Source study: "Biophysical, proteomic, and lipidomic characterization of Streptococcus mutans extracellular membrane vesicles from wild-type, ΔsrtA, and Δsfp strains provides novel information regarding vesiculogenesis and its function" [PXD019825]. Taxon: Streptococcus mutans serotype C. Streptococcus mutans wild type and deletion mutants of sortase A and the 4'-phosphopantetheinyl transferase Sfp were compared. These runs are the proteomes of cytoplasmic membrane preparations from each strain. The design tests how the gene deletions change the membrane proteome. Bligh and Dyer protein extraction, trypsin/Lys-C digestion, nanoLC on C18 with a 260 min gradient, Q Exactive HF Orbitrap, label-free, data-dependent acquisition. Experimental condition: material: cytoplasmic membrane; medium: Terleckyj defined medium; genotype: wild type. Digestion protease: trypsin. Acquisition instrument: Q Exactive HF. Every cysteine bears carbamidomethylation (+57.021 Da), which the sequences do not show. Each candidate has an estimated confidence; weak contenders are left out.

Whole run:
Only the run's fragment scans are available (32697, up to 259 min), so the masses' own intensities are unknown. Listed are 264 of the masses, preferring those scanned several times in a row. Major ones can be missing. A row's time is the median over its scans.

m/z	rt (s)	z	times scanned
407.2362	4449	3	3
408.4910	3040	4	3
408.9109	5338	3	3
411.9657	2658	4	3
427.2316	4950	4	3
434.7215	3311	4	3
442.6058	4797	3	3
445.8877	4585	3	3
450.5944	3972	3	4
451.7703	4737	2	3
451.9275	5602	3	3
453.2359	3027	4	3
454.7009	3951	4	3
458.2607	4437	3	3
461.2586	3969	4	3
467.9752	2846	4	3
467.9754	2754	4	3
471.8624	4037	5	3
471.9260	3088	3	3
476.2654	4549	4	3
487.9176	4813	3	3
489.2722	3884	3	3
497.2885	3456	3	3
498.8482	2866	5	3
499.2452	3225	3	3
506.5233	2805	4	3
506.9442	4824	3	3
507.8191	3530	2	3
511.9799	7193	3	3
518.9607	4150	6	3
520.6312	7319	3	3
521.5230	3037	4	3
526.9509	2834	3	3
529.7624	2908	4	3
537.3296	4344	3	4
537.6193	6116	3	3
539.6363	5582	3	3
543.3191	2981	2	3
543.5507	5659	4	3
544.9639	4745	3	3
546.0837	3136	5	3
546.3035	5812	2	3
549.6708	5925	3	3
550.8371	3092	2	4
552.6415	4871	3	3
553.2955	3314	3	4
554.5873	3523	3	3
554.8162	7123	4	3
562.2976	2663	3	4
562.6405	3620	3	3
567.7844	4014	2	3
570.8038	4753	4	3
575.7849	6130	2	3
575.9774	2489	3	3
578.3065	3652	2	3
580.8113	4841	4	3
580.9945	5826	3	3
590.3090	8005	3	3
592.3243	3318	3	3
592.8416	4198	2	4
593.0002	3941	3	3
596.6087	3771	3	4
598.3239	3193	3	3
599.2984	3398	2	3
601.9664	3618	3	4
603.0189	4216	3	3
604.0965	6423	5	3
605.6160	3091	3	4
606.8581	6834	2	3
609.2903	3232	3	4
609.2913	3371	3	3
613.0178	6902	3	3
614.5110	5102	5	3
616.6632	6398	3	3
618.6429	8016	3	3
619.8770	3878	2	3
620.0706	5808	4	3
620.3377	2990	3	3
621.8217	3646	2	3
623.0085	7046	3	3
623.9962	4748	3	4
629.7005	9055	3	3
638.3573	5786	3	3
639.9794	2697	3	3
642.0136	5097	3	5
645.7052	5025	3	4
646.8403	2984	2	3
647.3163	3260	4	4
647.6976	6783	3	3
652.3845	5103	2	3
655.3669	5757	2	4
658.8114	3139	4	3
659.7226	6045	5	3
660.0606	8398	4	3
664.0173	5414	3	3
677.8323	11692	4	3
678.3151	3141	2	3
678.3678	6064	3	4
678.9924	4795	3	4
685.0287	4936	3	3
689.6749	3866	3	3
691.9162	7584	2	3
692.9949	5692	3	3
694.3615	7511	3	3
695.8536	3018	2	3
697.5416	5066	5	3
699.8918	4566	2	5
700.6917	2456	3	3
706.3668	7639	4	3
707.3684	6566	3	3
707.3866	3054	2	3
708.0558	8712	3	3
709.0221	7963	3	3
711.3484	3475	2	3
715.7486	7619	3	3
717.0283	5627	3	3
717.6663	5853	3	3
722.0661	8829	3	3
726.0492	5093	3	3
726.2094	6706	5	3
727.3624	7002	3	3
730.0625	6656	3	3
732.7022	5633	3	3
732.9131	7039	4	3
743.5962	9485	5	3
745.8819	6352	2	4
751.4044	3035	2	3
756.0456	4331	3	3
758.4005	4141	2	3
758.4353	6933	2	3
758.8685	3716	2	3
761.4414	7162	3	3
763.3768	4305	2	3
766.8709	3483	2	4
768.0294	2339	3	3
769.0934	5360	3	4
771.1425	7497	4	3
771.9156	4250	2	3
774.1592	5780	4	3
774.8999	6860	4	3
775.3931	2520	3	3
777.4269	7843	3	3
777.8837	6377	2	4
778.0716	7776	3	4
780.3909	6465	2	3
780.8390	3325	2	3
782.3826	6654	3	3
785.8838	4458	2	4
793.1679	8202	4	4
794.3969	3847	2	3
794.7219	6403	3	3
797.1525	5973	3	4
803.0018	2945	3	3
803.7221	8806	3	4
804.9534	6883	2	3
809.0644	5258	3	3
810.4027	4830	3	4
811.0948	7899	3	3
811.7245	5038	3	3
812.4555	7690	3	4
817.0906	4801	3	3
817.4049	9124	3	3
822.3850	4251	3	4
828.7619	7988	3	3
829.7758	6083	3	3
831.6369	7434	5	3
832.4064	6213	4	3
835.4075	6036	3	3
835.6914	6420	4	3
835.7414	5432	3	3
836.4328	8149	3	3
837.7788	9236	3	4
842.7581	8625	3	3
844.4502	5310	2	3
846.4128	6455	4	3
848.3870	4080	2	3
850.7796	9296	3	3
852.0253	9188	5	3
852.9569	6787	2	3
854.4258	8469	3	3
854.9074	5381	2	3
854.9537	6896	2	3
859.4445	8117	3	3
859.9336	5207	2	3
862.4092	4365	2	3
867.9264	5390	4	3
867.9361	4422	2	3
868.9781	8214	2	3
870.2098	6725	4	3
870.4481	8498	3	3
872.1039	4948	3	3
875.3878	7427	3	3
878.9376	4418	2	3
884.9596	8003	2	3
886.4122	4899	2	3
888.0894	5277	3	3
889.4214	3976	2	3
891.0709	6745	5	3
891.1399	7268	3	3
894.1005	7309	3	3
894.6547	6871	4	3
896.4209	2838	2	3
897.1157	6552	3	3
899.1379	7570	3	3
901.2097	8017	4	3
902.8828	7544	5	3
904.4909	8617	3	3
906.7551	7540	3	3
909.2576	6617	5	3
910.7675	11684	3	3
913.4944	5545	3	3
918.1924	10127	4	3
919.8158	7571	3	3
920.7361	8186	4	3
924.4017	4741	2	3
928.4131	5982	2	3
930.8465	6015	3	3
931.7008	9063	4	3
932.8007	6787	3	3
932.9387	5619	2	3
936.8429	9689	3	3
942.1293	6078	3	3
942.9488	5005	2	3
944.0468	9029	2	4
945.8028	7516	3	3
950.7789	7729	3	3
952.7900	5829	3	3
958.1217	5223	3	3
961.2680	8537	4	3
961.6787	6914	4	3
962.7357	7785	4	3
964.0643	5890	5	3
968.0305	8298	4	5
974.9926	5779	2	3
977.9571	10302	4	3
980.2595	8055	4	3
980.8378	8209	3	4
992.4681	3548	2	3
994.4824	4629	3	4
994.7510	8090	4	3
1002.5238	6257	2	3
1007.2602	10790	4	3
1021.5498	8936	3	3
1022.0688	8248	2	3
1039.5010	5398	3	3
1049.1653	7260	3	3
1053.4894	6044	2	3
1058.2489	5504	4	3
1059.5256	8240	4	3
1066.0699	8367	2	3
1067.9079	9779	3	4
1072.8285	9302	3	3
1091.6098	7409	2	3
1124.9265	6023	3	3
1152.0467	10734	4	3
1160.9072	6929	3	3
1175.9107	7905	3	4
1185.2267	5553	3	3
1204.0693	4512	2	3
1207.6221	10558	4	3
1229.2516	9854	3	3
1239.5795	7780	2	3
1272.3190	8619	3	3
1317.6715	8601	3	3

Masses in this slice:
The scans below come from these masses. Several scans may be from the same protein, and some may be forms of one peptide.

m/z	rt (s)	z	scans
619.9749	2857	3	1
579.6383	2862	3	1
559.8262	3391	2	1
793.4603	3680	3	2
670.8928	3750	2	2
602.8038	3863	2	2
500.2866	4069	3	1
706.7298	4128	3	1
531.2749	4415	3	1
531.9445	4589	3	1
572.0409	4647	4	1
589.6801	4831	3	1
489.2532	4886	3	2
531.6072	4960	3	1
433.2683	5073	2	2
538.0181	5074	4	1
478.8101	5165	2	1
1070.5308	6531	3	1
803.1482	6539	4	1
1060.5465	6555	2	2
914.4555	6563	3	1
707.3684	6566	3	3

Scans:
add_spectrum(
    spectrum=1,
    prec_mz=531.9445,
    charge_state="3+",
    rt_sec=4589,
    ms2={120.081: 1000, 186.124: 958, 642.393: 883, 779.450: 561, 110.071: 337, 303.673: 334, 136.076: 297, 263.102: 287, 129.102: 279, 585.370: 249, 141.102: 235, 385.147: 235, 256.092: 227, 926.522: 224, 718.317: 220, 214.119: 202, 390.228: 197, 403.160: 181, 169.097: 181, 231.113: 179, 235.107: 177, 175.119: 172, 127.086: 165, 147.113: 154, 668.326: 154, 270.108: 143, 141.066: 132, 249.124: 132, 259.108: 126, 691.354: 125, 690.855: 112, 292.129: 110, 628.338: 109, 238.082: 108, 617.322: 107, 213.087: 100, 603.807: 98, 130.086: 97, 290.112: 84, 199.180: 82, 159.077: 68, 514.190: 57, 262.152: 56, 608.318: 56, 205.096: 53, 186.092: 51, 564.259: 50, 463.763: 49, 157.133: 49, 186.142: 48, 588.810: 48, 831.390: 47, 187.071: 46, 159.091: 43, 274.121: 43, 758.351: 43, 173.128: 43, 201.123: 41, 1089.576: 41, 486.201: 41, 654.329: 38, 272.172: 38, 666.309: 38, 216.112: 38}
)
Candidate peptides: {"NVFGSYFHGPILSR": "99%"}
Fragment ions: 110.071 [imm. H], 120.081 [imm. F], 136.076 [imm. Y], 173.128 [int LS-28], 175.119 [y1], 186.124 [a2], 201.123 [int LS], 205.096 [int FG], 214.119 [b2], 262.152 [y2], 292.129 [int FGS], 390.228 [y7^2], 463.763 [y8^2], 585.370 [y5], 588.810 [y10^2], 608.318 [y11-18^2], 617.322 [y11^2], 642.393 [y6], 690.855 [y12^2], 691.354 [y12^2 M+1], 779.450 [y7], 926.522 [y8], 1089.576 [y9]

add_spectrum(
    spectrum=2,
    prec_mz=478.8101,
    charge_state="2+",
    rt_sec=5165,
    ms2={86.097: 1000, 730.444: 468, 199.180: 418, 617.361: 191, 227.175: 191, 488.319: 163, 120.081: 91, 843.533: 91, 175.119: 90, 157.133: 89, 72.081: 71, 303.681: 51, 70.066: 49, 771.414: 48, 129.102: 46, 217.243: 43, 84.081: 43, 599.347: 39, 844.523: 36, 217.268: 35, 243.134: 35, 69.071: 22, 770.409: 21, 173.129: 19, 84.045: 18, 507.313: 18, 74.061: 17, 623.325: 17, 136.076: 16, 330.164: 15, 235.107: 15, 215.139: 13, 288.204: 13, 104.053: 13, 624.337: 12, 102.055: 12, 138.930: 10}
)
Candidate peptides: {"ILLESLLR": "99%"}
Fragment ions: 84.045 [imm. E-18], 86.097 [imm. L/I], 102.055 [imm. E], 175.119 [y1], 199.180 [a2], 215.139 [int LE-28], 227.175 [b2], 243.134 [int LE], 288.204 [y2], 330.164 [int LES], 488.319 [y4], 599.347 [y5-18], 617.361 [y5], 730.444 [y6], 843.533 [y7]

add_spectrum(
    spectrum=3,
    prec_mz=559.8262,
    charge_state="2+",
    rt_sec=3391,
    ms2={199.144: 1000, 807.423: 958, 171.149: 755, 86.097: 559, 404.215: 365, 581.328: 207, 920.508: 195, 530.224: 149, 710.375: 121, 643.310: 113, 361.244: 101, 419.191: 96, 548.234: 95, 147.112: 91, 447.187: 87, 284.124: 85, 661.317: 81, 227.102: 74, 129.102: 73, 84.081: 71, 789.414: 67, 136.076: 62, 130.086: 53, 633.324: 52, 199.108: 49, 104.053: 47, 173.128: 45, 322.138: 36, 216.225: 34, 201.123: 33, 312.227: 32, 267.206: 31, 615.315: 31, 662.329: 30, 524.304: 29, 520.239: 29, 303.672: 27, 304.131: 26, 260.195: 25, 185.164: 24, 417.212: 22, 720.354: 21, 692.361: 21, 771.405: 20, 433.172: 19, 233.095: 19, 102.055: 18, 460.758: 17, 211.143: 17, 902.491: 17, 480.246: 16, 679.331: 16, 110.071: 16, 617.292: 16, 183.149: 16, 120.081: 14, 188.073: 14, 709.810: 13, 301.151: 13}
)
Candidate peptides: {"VVIPEGYTIK": "99%"}
Fragment ions: 84.081 [imm. K-17], 86.097 [imm. L/I], 102.055 [imm. E], 129.102 [y1-18], 130.086 [y1-17], 136.076 [imm. Y], 147.112 [y1], 171.149 [a2], 183.149 [int IP-28], 199.108 [int PE-28], 199.144 [b2], 211.143 [int IP], 227.102 [int PE], 260.195 [y2], 284.124 [int PEG], 304.131 [int GYT-18], 312.227 [b3], 322.138 [int GYT], 361.244 [y3], 404.215 [y7^2], 447.187 [int PEGY], 460.758 [y8^2], 524.304 [y4], 548.234 [int PEGYT], 581.328 [y5], 661.317 [int PEGYTI], 692.361 [y6-18], 710.375 [y6], 789.414 [y7-18], 807.423 [y7], 902.491 [y8-18], 920.508 [y8]

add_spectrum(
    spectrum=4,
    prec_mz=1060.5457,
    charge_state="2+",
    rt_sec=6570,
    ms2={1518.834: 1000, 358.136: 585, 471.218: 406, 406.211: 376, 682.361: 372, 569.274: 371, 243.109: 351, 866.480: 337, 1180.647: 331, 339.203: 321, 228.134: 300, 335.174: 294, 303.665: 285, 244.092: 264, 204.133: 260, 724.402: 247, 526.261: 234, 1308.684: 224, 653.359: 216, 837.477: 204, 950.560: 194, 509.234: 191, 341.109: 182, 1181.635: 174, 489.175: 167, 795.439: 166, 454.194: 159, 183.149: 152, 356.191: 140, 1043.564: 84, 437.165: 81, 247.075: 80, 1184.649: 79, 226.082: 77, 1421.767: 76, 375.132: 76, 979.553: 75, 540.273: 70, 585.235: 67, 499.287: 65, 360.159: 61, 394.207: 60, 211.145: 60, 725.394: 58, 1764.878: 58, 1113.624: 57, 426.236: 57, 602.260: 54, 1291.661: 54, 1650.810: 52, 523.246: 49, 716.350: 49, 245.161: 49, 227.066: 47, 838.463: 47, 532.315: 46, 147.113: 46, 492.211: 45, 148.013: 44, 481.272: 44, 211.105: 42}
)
Candidate peptides: {"INQDMPLQSNIAILYAMGK": "99%"}
Fragment ions: 147.113 [y1], 183.149 [int PL-28], 204.133 [y2], 211.105 [b2-17], 211.145 [int PL], 228.134 [b2], 243.109 [int NQ], 244.092 [int QD], 247.075 [int DM], 335.174 [y3], 339.203 [int PLQ], 356.191 [b3], 358.136 [int NQD], 375.132 [int QDM], 406.211 [y4], 426.236 [int PLQS], 454.194 [b4-17], 471.218 [b4], 489.175 [int NQDM], 540.273 [int PLQSN], 569.274 [y5], 585.235 [b5-17], 602.260 [b5], 653.359 [int PLQSNI], 682.361 [y6], 795.439 [y7], 866.480 [y8], 979.553 [y9], 1180.647 [y11], 1291.661 [y12-17], 1308.684 [y12], 1421.767 [y13], 1518.834 [y14], 1764.878 [y16]

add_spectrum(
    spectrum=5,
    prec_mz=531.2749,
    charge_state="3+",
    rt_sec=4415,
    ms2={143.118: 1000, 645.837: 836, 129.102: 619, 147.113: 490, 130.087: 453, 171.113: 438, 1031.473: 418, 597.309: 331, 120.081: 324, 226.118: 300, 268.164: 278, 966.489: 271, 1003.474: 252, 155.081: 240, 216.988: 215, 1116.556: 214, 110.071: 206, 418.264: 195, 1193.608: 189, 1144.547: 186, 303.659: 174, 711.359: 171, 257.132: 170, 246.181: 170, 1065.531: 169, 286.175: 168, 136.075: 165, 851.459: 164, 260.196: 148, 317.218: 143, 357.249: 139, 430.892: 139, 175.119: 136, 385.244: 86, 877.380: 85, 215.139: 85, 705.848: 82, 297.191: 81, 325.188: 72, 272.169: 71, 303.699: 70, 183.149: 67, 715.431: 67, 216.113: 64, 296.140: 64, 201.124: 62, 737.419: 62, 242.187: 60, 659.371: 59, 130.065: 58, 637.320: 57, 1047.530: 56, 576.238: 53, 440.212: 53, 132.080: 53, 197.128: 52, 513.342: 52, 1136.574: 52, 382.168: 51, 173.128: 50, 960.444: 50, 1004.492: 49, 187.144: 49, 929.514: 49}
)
Candidate peptides: {"GLMPGAVDNPSLSAIK with a sodium ion in place of a proton (+21.982 Da) (unlocalised)": "90%"}
Fragment ions: 129.102 [y1-18], 130.087 [y1-17], 143.118 [a2], 147.113 [y1], 155.081 [int PG], 171.113 [b2], 201.124 [y4-17^2], 226.118 [int PGA], 242.187 [y2-18], 260.196 [y2], 325.188 [int PGAV], 385.244 [int LSAI], 418.264 [y4], 430.892 [y13^3], 513.342 [y5-18], 576.238 [int PGAVD[+21.9819]N], 597.309 [y12^2], 637.320 [y13-17^2], 645.837 [y13^2], 711.359 [y14^2], 715.431 [y7], 877.380 [b9], 966.489 [y9], 1047.530 [y10-18], 1136.574 [y11], 1193.608 [y12]

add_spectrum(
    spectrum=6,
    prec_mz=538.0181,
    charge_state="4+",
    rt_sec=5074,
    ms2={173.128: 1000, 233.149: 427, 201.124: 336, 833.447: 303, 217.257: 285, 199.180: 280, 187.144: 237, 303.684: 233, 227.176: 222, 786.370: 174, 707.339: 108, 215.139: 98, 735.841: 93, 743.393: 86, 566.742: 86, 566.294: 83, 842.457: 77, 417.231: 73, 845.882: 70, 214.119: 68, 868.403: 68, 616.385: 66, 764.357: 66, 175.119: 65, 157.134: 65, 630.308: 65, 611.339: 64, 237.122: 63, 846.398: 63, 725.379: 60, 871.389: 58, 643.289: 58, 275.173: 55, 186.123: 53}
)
Candidate peptides: {"TYTSLQSPADKDYLYDIR": "60%"}
Fragment ions: 175.119 [y1], 237.122 [a2], 566.294 [y4], 735.841 [b13^2], 764.357 [b7-17], 842.457 [y6]

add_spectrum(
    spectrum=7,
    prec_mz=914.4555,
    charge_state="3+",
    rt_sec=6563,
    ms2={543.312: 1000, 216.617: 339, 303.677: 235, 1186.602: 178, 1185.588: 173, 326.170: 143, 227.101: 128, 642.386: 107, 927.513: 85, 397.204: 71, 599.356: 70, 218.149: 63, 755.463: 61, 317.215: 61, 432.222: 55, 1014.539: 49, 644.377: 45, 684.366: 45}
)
Candidate peptides: {"LGFNLVGYGCTTCIGNSGDLVPEVAK": "90%"}
Fragment ions: 218.149 [y2], 227.101 [int PE], 317.215 [y3], 326.170 [int VPE], 397.204 [int PEVA], 432.222 [b4], 543.312 [y5], 642.386 [y6], 644.377 [b6], 684.366 [b7-17], 755.463 [y7], 927.513 [y9], 1014.539 [y10], 1185.588 [y12]

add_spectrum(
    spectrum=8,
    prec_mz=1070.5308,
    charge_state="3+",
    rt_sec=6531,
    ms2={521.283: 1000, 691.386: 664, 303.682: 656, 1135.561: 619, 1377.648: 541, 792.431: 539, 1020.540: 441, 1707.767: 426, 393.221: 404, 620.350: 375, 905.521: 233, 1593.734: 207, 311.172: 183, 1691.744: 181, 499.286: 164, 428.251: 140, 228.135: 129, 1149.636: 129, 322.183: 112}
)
Candidate peptides: {"LSQVAADTGQTVAFLNSENQDDLTAVQAFR": "90%"}
Fragment ions: 228.135 [int QV], 311.172 [b3-18], 322.183 [y2], 393.221 [y3], 428.251 [b4], 499.286 [b5], 521.283 [y4], 620.350 [y5], 691.386 [y6], 792.431 [y7], 905.521 [y8], 1020.540 [y9], 1135.561 [y10], 1377.648 [y12], 1593.734 [y14], 1707.767 [y15]

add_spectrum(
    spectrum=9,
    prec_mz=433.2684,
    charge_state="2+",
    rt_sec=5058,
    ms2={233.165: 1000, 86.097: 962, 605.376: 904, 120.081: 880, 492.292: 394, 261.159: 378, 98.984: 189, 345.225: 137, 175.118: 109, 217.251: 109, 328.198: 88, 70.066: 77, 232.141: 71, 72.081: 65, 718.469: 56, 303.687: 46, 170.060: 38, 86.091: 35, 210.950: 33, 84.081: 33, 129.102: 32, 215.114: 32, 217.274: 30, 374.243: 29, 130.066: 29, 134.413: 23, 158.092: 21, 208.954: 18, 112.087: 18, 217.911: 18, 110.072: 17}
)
Candidate peptides: {"FILFIGR": "99%"}
Fragment ions: 86.097 [imm. L/I], 112.087 [imm. R-17], 120.081 [imm. F], 158.092 [y1-17], 175.118 [y1], 215.114 [y2-17], 232.141 [y2], 233.165 [a2], 261.159 [b2], 328.198 [y3-17], 345.225 [y3], 374.243 [b3], 492.292 [y4], 605.376 [y5]

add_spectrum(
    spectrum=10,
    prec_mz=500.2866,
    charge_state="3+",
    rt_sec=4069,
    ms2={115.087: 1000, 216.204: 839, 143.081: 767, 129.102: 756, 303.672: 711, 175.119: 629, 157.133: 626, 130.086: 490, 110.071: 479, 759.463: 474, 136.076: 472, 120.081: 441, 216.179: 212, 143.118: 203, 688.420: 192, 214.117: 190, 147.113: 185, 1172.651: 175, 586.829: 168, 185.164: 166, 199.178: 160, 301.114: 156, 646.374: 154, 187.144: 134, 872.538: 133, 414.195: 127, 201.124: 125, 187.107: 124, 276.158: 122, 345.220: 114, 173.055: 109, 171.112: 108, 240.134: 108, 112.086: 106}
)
Candidate peptides: {"AAAIGDQLIEKLEK": "99%"}
Fragment ions: 115.087 [a2], 129.102 [y1-18], 130.086 [y1-17], 143.081 [b2], 147.113 [y1], 214.117 [b3], 276.158 [y2], 301.114 [int GDQ], 414.195 [int IGDQ], 586.829 [y10^2], 646.374 [y5], 759.463 [y6], 872.538 [y7], 1172.651 [y10]

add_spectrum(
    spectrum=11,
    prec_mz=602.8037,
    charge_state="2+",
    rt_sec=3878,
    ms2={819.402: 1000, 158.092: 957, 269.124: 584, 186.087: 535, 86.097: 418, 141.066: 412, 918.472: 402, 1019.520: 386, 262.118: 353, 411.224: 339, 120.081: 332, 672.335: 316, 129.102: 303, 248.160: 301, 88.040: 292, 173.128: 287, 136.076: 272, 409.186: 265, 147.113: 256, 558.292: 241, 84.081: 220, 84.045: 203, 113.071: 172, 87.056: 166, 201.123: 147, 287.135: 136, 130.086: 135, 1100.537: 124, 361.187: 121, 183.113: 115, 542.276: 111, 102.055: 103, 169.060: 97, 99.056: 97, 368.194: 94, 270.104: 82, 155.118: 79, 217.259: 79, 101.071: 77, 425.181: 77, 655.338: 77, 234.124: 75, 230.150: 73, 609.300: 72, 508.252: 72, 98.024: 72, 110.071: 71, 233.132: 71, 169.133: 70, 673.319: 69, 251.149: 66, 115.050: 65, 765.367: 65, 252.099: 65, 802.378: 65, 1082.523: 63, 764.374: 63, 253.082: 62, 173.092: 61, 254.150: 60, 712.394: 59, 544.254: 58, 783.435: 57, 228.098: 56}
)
Candidate peptides: {"NATVFNFYTK": "99%"}
Fragment ions: 84.081 [imm. K-17], 87.056 [a1], 120.081 [imm. F], 129.102 [y1-18], 130.086 [y1-17], 136.076 [imm. Y], 147.113 [y1], 158.092 [a2], 169.060 [b2-17], 173.092 [int AT], 173.128 [int TV-28], 183.113 [int TV-18], 186.087 [b2], 201.123 [int TV], 230.150 [y2-18], 234.124 [int FN-28], 248.160 [y2], 262.118 [int FN], 269.124 [b3-18], 287.135 [b3], 361.187 [int VFN], 368.194 [b4-18], 409.186 [int FNF], 411.224 [y3], 425.181 [int NFY], 508.252 [int VFNF], 558.292 [y4], 672.335 [y5], 802.378 [y6-17], 819.402 [y6], 918.472 [y7], 1019.520 [y8]

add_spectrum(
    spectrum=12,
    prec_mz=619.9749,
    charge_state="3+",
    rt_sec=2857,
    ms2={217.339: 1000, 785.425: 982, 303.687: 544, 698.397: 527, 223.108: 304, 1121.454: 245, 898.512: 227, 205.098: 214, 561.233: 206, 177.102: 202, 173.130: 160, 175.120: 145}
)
Candidate peptides: {"FGDSVTTDHISPAGNIAR": "90%"}
Fragment ions: 175.120 [y1], 177.102 [a2], 205.098 [b2], 698.397 [y7], 785.425 [y8], 898.512 [y9]

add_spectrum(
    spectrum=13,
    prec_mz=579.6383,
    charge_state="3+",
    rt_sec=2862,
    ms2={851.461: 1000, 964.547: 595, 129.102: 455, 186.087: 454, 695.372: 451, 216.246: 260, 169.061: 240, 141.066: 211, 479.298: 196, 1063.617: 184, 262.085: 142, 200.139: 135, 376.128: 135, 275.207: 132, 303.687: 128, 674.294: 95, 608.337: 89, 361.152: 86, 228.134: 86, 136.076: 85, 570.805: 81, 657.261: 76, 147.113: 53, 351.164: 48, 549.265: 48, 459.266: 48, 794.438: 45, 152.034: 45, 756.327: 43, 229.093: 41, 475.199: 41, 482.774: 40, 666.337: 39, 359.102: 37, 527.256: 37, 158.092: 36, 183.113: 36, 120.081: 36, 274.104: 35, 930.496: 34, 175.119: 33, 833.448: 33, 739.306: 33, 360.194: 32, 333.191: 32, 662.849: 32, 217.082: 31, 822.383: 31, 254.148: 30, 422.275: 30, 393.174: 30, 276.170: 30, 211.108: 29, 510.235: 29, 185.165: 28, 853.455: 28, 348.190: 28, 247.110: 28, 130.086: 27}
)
Candidate peptides: {"ANLNNM[+15.9949]VIGVSEGFKK": "99%"}
Fragment ions: 120.081 [imm. F], 129.102 [y1-18], 130.086 [y1-17], 147.113 [y1], 158.092 [a2], 169.061 [b2-17], 186.087 [b2], 200.139 [int NL-28], 217.082 [int SE], 228.134 [int NL], 229.093 [int NN], 247.110 [int M[+15.9949]V], 262.085 [int NM[+15.9949]], 274.104 [int SEG], 275.207 [y2], 276.170 [int FK], 333.191 [int GFK], 348.190 [y6^2], 360.194 [int M[+15.9949]VI], 361.152 [int NM[+15.9949]V], 376.128 [int NNM[+15.9949]], 422.275 [y3], 475.199 [int NNM[+15.9949]V], 479.298 [y4], 482.774 [y9^2], 510.235 [b5-17], 527.256 [b5], 608.337 [y5], 657.261 [b6-17], 662.849 [y12^2], 674.294 [b6], 695.372 [y6], 756.327 [b7-17], 794.438 [y7], 851.461 [y8], 964.547 [y9], 1063.617 [y10]

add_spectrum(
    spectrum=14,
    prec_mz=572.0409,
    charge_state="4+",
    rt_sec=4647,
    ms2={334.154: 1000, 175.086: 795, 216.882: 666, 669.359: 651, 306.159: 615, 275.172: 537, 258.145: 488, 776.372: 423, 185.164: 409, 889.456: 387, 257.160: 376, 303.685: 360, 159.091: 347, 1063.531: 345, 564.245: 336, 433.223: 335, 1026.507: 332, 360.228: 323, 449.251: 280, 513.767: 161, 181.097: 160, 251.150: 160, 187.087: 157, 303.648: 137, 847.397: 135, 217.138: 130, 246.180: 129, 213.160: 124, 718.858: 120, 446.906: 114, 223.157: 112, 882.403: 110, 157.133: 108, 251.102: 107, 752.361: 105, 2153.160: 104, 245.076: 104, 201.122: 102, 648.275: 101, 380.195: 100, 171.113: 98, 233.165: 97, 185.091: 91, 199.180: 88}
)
Candidate peptides: {"FWVLGDETPTIHLKEEDQK": "99%"}
Fragment ions: 159.091 [imm. W], 171.113 [int LG], 185.164 [int VL-28], 187.087 [y3-17^2], 213.160 [int VL], 245.076 [int DE], 251.150 [int IH], 257.160 [y2-18], 258.145 [y2-17], 275.172 [y2], 306.159 [a2], 334.154 [b2], 433.223 [b3], 449.251 [int PTIH], 513.767 [y8^2], 648.275 [y5], 669.359 [y11^2], 776.372 [y6], 847.397 [b7], 889.456 [y7], 1026.507 [y8]

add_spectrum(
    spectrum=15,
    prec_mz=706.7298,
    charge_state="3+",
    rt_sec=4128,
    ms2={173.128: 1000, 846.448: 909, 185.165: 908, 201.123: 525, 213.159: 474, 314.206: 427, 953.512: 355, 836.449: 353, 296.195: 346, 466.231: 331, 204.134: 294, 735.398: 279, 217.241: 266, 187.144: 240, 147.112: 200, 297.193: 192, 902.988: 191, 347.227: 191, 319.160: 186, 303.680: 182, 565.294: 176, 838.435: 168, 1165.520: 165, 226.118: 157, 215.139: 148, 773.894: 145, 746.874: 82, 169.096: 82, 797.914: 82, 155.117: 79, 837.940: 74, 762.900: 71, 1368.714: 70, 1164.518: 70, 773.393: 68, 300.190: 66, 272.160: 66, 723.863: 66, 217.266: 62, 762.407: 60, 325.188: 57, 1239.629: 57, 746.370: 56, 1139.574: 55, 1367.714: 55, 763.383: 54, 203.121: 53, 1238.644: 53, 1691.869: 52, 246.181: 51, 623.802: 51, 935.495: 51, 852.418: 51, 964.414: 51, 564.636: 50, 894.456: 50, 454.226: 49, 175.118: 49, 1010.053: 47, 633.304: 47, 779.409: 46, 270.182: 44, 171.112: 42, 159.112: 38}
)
Candidate peptides: {"VITLPAGVEVTNKDNVVTVK plus a sodium ion in place of a proton (+21.982 Da), site not determined": "90%"}
Fragment ions: 147.112 [y1], 169.096 [int PA], 173.128 [int VT-28], 185.165 [a2], 201.123 [int VT], 213.159 [b2], 215.139 [y4-17^2], 226.118 [int PAG], 246.181 [y2], 296.195 [b3-18], 300.190 [int VVT], 314.206 [b3], 325.188 [int PAGV], 347.227 [y3], 762.407 [y14^2], 797.914 [y15^2], 837.940 [y16-17^2], 846.448 [y16^2], 902.988 [y17^2], 953.512 [y18^2], 1010.053 [y19^2], 1367.714 [y12], 1368.714 [y12 M+1]

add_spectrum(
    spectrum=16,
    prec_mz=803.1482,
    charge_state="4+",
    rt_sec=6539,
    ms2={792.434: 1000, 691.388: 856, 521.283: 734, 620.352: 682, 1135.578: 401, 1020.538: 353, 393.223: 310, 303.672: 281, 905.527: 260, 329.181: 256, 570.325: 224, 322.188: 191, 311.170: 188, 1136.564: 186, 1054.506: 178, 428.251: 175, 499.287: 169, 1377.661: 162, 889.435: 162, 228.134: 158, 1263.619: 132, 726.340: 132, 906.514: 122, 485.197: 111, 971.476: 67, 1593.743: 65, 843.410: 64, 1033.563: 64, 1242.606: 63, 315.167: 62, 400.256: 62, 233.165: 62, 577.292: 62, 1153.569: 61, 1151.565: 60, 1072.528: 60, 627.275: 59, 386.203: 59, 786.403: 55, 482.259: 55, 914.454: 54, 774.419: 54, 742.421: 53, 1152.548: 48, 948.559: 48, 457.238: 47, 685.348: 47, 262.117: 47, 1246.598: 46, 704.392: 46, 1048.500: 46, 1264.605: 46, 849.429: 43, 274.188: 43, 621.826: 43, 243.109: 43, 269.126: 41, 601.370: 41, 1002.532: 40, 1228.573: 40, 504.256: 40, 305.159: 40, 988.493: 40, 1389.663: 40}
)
The same neutral mass as scan 8, in a different charge state and at about the same time. The peaks in common include that scan's y5, y6, y7, y8, y9, y10, y12 and y14.
Candidate peptides: {"LSQVAADTGQTVAFLNSENQDDLTAVQAFR": "99%"}
Fragment ions: 228.134 [int QV], 243.109 [int NQ], 305.159 [y2-17], 311.170 [b3-18], 315.167 [int SQV], 322.188 [y2], 329.181 [b3], 386.203 [int SQVA], 393.223 [y3], 400.256 [a4], 428.251 [b4], 482.259 [b5-17], 499.287 [b5], 504.256 [y4-17], 521.283 [y4], 570.325 [b6], 620.352 [y5], 685.348 [b7], 691.388 [y6], 774.419 [y7-18], 786.403 [b8], 792.434 [y7], 843.410 [b9], 905.527 [y8], 971.476 [b10], 1002.532 [y9-18], 1020.538 [y9], 1054.506 [b11-18], 1072.528 [b11], 1135.578 [y10], 1153.569 [b12-18], 1246.598 [y11-17], 1263.619 [y11], 1377.661 [y12], 1593.743 [y14]

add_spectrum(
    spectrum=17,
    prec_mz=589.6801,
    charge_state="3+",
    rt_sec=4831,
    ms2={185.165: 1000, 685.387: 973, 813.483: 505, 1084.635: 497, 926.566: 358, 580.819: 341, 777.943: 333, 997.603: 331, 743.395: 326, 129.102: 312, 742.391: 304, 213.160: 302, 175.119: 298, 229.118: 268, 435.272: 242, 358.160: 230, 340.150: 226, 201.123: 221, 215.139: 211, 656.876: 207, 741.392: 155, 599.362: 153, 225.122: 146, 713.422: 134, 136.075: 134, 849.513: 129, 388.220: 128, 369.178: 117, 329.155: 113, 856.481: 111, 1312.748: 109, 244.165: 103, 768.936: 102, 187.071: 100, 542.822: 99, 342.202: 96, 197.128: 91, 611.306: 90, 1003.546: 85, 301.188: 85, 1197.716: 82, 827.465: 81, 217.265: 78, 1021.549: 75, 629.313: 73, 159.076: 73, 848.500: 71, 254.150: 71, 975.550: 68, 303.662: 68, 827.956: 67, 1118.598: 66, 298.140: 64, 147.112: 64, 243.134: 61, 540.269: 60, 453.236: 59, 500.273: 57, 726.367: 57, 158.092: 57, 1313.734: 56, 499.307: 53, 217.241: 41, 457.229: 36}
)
Candidate peptides: {"IVEIDLSAIKPSISGPK": "99%"}
Fragment ions: 129.102 [y1-18], 147.112 [y1], 159.076 [int SA], 185.165 [a2], 201.123 [int LS], 213.160 [b2], 215.139 [int EI-28], 225.122 [int EI-18], 229.118 [int VE], 243.134 [int EI], 244.165 [y2], 301.188 [y3], 340.150 [int EID-18], 342.202 [b3], 358.160 [int EID], 388.220 [y4], 457.229 [int VEID], 499.307 [y10^2], 542.822 [y11^2], 599.362 [y12^2], 656.876 [y13^2], 685.387 [y7], 713.422 [y14^2], 768.936 [y15-18^2], 777.943 [y15^2], 813.483 [y8], 827.465 [y16^2], 926.566 [y9], 997.603 [y10], 1084.635 [y11], 1197.716 [y12], 1312.748 [y13]

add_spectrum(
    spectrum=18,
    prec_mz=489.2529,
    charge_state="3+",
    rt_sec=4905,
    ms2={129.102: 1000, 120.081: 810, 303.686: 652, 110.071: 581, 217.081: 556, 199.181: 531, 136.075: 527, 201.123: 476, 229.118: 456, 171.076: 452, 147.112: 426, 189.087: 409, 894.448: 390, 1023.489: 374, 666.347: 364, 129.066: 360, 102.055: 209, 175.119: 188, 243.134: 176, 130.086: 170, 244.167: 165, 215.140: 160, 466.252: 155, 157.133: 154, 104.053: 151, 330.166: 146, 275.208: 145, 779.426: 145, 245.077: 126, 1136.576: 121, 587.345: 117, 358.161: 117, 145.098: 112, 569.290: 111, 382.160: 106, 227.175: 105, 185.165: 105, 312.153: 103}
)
Candidate peptides: {"TDLLEDLDEFKK": "99%"}
Fragment ions: 102.055 [imm. E], 120.081 [imm. F], 129.102 [y1-18], 130.086 [y1-17], 147.112 [y1], 189.087 [a2], 217.081 [b2], 275.208 [y2], 312.153 [b3-18], 330.166 [b3], 358.161 [int LED], 666.347 [y5], 779.426 [y6], 894.448 [y7], 1023.489 [y8], 1136.576 [y9]

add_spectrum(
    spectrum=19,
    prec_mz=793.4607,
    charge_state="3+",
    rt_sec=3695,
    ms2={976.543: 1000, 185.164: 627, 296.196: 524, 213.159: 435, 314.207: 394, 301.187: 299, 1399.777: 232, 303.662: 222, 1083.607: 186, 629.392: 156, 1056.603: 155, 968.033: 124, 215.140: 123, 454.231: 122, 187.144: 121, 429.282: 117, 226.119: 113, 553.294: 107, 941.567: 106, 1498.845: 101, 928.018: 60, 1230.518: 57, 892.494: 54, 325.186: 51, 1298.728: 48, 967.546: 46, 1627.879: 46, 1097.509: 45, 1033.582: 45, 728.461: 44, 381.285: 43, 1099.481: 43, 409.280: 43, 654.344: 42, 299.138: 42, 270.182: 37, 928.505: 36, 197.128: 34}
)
Compared with scan 15, this peptide measures about 260.19 Da heavier. Shared peaks include that scan's b2 and b3. Shifted by that mass, divided by the ion's charge: scan 15's y12 to 1627.879 (y15 here), y14^2 to 892.494 (y17^2 here), y15^2 to 928.018 (y18^2 here), y16^2 to 976.543 (y19^2 here), y18^2 to 1083.607 (y21^2 here).
Candidate peptides: {"VITLPAGVEVTNKDNVVTVKGPK": "99%"}
Fragment ions: 185.164 [a2], 187.144 [int IT-28], 197.128 [int IT-18], 213.159 [b2], 215.140 [int IT], 226.119 [int PAG], 296.196 [b3-18], 301.187 [y3], 314.207 [b3], 325.186 [int PAGV], 409.280 [b4-18], 429.282 [y4], 454.231 [int PAGVE], 553.294 [int PAGVEV], 629.392 [y6], 728.461 [y7], 892.494 [y17^2], 928.018 [y18^2], 941.567 [y9], 967.546 [y19-18^2], 968.033 [y19-17^2], 976.543 [y19^2], 1056.603 [y10], 1083.607 [y21^2], 1298.728 [y12], 1399.777 [y13], 1498.845 [y14], 1627.879 [y15]

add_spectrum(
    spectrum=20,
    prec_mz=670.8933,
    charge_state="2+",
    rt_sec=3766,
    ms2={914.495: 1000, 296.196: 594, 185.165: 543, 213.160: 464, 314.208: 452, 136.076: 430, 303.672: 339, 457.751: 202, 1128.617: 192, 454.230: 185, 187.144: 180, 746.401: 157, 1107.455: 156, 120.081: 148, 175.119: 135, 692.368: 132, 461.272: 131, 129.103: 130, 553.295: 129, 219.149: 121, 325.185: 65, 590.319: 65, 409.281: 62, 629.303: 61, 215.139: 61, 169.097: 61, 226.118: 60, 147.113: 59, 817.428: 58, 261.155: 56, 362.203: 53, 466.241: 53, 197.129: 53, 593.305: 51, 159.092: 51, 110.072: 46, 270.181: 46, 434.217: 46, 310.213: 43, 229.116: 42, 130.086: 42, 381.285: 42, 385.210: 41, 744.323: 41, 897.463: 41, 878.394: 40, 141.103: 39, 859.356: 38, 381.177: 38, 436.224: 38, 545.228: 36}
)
Against scan 19, this peptide measures about 1037.59 Da lighter. The peaks in common include scan 19's b2 and b3. Moved by the same mass, divided by the ion's charge: scan 19's y19^2 to 457.751 (y9^2 here).
Candidate peptides: {"VITLPAGVEVTNK": "99%"}
Fragment ions: 129.103 [y1-18], 130.086 [y1-17], 141.103 [int PA-28], 147.113 [y1], 169.097 [int PA], 185.165 [a2], 187.144 [int IT-28], 197.129 [int IT-18], 213.160 [b2], 215.139 [int IT], 226.118 [int PAG], 229.116 [int VE], 261.155 [y2], 296.196 [b3-18], 314.208 [b3], 325.185 [int PAGV], 362.203 [y3], 385.210 [int GVEV], 409.281 [b4-18], 454.230 [int PAGVE], 457.751 [y9^2], 461.272 [y4], 553.295 [int PAGVEV], 590.319 [y5], 746.401 [y7], 897.463 [y9-17], 914.495 [y9], 1128.617 [y11]

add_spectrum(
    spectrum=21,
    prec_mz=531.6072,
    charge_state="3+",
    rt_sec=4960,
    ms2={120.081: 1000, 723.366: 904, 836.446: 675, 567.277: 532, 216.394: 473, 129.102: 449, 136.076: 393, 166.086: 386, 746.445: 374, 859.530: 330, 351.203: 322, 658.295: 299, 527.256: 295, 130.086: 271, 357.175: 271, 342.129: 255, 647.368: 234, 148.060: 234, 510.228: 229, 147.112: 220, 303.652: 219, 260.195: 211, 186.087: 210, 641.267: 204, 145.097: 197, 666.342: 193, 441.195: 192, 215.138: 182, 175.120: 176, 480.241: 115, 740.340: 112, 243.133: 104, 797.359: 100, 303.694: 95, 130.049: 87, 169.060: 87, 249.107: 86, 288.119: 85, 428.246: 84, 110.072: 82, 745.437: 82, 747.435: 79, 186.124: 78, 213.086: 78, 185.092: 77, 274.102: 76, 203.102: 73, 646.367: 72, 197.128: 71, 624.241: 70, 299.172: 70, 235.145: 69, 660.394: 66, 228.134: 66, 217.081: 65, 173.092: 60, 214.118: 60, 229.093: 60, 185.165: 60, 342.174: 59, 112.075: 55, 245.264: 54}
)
Compared with scan 13, this peptide measures about 144.09 Da lighter. Shared peaks include that scan's b2, b5 and y1.
Candidate peptides: {"ANLNNMVIGVSEGFK": "99%"}
Fragment ions: 120.081 [imm. F], 129.102 [y1-18], 130.086 [y1-17], 147.112 [y1], 169.060 [b2-17], 186.087 [b2], 217.081 [int SE], 228.134 [int NL], 229.093 [int NN], 274.102 [int SEG], 299.172 [b3], 342.174 [int NLN], 351.203 [y3], 480.241 [y4], 510.228 [b5-17], 527.256 [b5], 567.277 [y5], 641.267 [b6-17], 658.295 [b6], 666.342 [y6], 723.366 [y7], 740.340 [b7-17], 836.446 [y8]

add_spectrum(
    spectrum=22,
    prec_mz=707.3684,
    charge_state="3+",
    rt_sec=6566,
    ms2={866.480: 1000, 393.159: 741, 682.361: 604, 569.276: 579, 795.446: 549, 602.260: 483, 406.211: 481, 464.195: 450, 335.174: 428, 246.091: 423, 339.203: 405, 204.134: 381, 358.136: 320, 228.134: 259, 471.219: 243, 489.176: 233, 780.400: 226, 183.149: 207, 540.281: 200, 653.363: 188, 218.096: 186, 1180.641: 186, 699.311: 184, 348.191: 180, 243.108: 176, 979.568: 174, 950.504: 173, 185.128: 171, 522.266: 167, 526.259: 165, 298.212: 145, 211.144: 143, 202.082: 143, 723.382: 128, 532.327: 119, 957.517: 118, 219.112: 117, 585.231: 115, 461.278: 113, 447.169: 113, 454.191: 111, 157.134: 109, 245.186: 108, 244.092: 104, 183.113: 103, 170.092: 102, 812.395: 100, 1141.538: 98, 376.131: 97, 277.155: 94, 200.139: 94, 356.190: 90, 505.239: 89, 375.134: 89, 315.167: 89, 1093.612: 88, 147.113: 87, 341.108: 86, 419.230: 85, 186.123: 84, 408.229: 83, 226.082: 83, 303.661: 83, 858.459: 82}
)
Same neutral mass as scan 4, in a different charge state and at about the same time. Recurring here: that scan's y3, y4, y5, y6, y7, y8, y9 and y11.
Candidate peptides: {"INQDMPLQSNIAILYAMGK": "99%"}
Fragment ions: 147.113 [y1], 157.134 [int IA-28], 183.149 [int PL-28], 185.128 [int IA], 186.123 [y2-18], 200.139 [a2], 202.082 [int SN], 204.134 [y2], 211.144 [int PL], 228.134 [b2], 243.108 [int NQ], 244.092 [int QD], 277.155 [int LY], 298.212 [int IAI], 315.167 [int SNI], 335.174 [y3], 339.203 [int PLQ], 348.191 [int LYA], 356.190 [b3], 358.136 [int NQD], 375.134 [int QDM], 406.211 [y4], 454.191 [b4-17], 461.278 [int AILY], 471.219 [b4], 489.176 [int NQDM], 540.281 [int PLQSN], 569.276 [y5], 585.231 [b5-17], 602.260 [b5], 653.363 [int PLQSNI], 682.361 [y6], 699.311 [b6], 795.446 [y7], 812.395 [b7], 866.480 [y8], 979.568 [y9], 1093.612 [y10], 1141.538 [b10], 1180.641 [y11]

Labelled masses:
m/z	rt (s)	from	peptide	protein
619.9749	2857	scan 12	FGDSVTTDHISPAGNIAR	acn
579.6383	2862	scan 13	ANLNNM[+15.9949]VIGVSEGFKK	rplF
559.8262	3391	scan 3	VVIPEGYTIK	mltG
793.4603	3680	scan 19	VITLPAGVEVTNKDNVVTVKGPK	rplF
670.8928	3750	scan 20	VITLPAGVEVTNK	rplF
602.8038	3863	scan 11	NATVFNFYTK	mltG
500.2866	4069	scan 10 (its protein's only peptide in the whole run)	AAAIGDQLIEKLEK	DUF59 domain-containing protein (A0AAX1K4Y2) (rests on one peptide)
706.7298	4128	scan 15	VITLPAGVEVTNKDNVVTVK with a sodium ion in place of a proton (+21.982 Da); the site is not settled	rplF
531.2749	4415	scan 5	GLMPGAVDNPSLSAIK + a sodium ion in place of a proton (+21.982 Da) (site open)	mltG
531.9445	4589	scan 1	NVFGSYFHGPILSR	gatD
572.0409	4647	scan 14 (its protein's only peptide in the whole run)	FWVLGDETPTIHLKEEDQK	a variant or close relative of pheA (rests on one peptide)
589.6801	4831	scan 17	IVEIDLSAIKPSISGPK	acn
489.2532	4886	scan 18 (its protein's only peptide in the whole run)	TDLLEDLDEFKK	rsgA (rests on one peptide)
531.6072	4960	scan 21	ANLNNMVIGVSEGFK	rplF
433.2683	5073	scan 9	FILFIGR	traF
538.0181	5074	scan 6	TYTSLQSPADKDYLYDIR (uncertain)	gatD, if the peptide is right
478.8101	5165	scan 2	ILLESLLR	acn
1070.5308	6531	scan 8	LSQVAADTGQTVAFLNSENQDDLTAVQAFR	traF
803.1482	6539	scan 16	LSQVAADTGQTVAFLNSENQDDLTAVQAFR	traF
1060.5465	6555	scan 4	INQDMPLQSNIAILYAMGK	mltG
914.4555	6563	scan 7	LGFNLVGYGCTTCIGNSGDLVPEVAK	acn
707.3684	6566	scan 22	INQDMPLQSNIAILYAMGK	mltG

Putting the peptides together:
- Scans 2, 7, 12 and 17: 4 peptides of Aconitate hydratase A (acn, Q59938). These scans cover residues 40-47, 353-369, 490-515 and 666-683 of its 888 residues.
- Scans 3, 4, 5, 11 and 22: 4 peptides of Endolytic murein transglycosylase (mltG, Q8DSP6). These scans cover residues 306-315, 358-367, 504-522 and 550-565 of its 614 residues.
- Scans 8, 9 and 16: 2 peptides of Conjugal transfer protein TraF (traF, A0AAX1K2F8). These scans cover residues 29-35 and 48-77 of its 115 residues.
- Scans 13, 15, 19, 20 and 21: 5 peptides of Large ribosomal subunit protein uL6 (rplF, Q8DS28). These scans cover residues 8-30 and 70-85 of its 178 residues.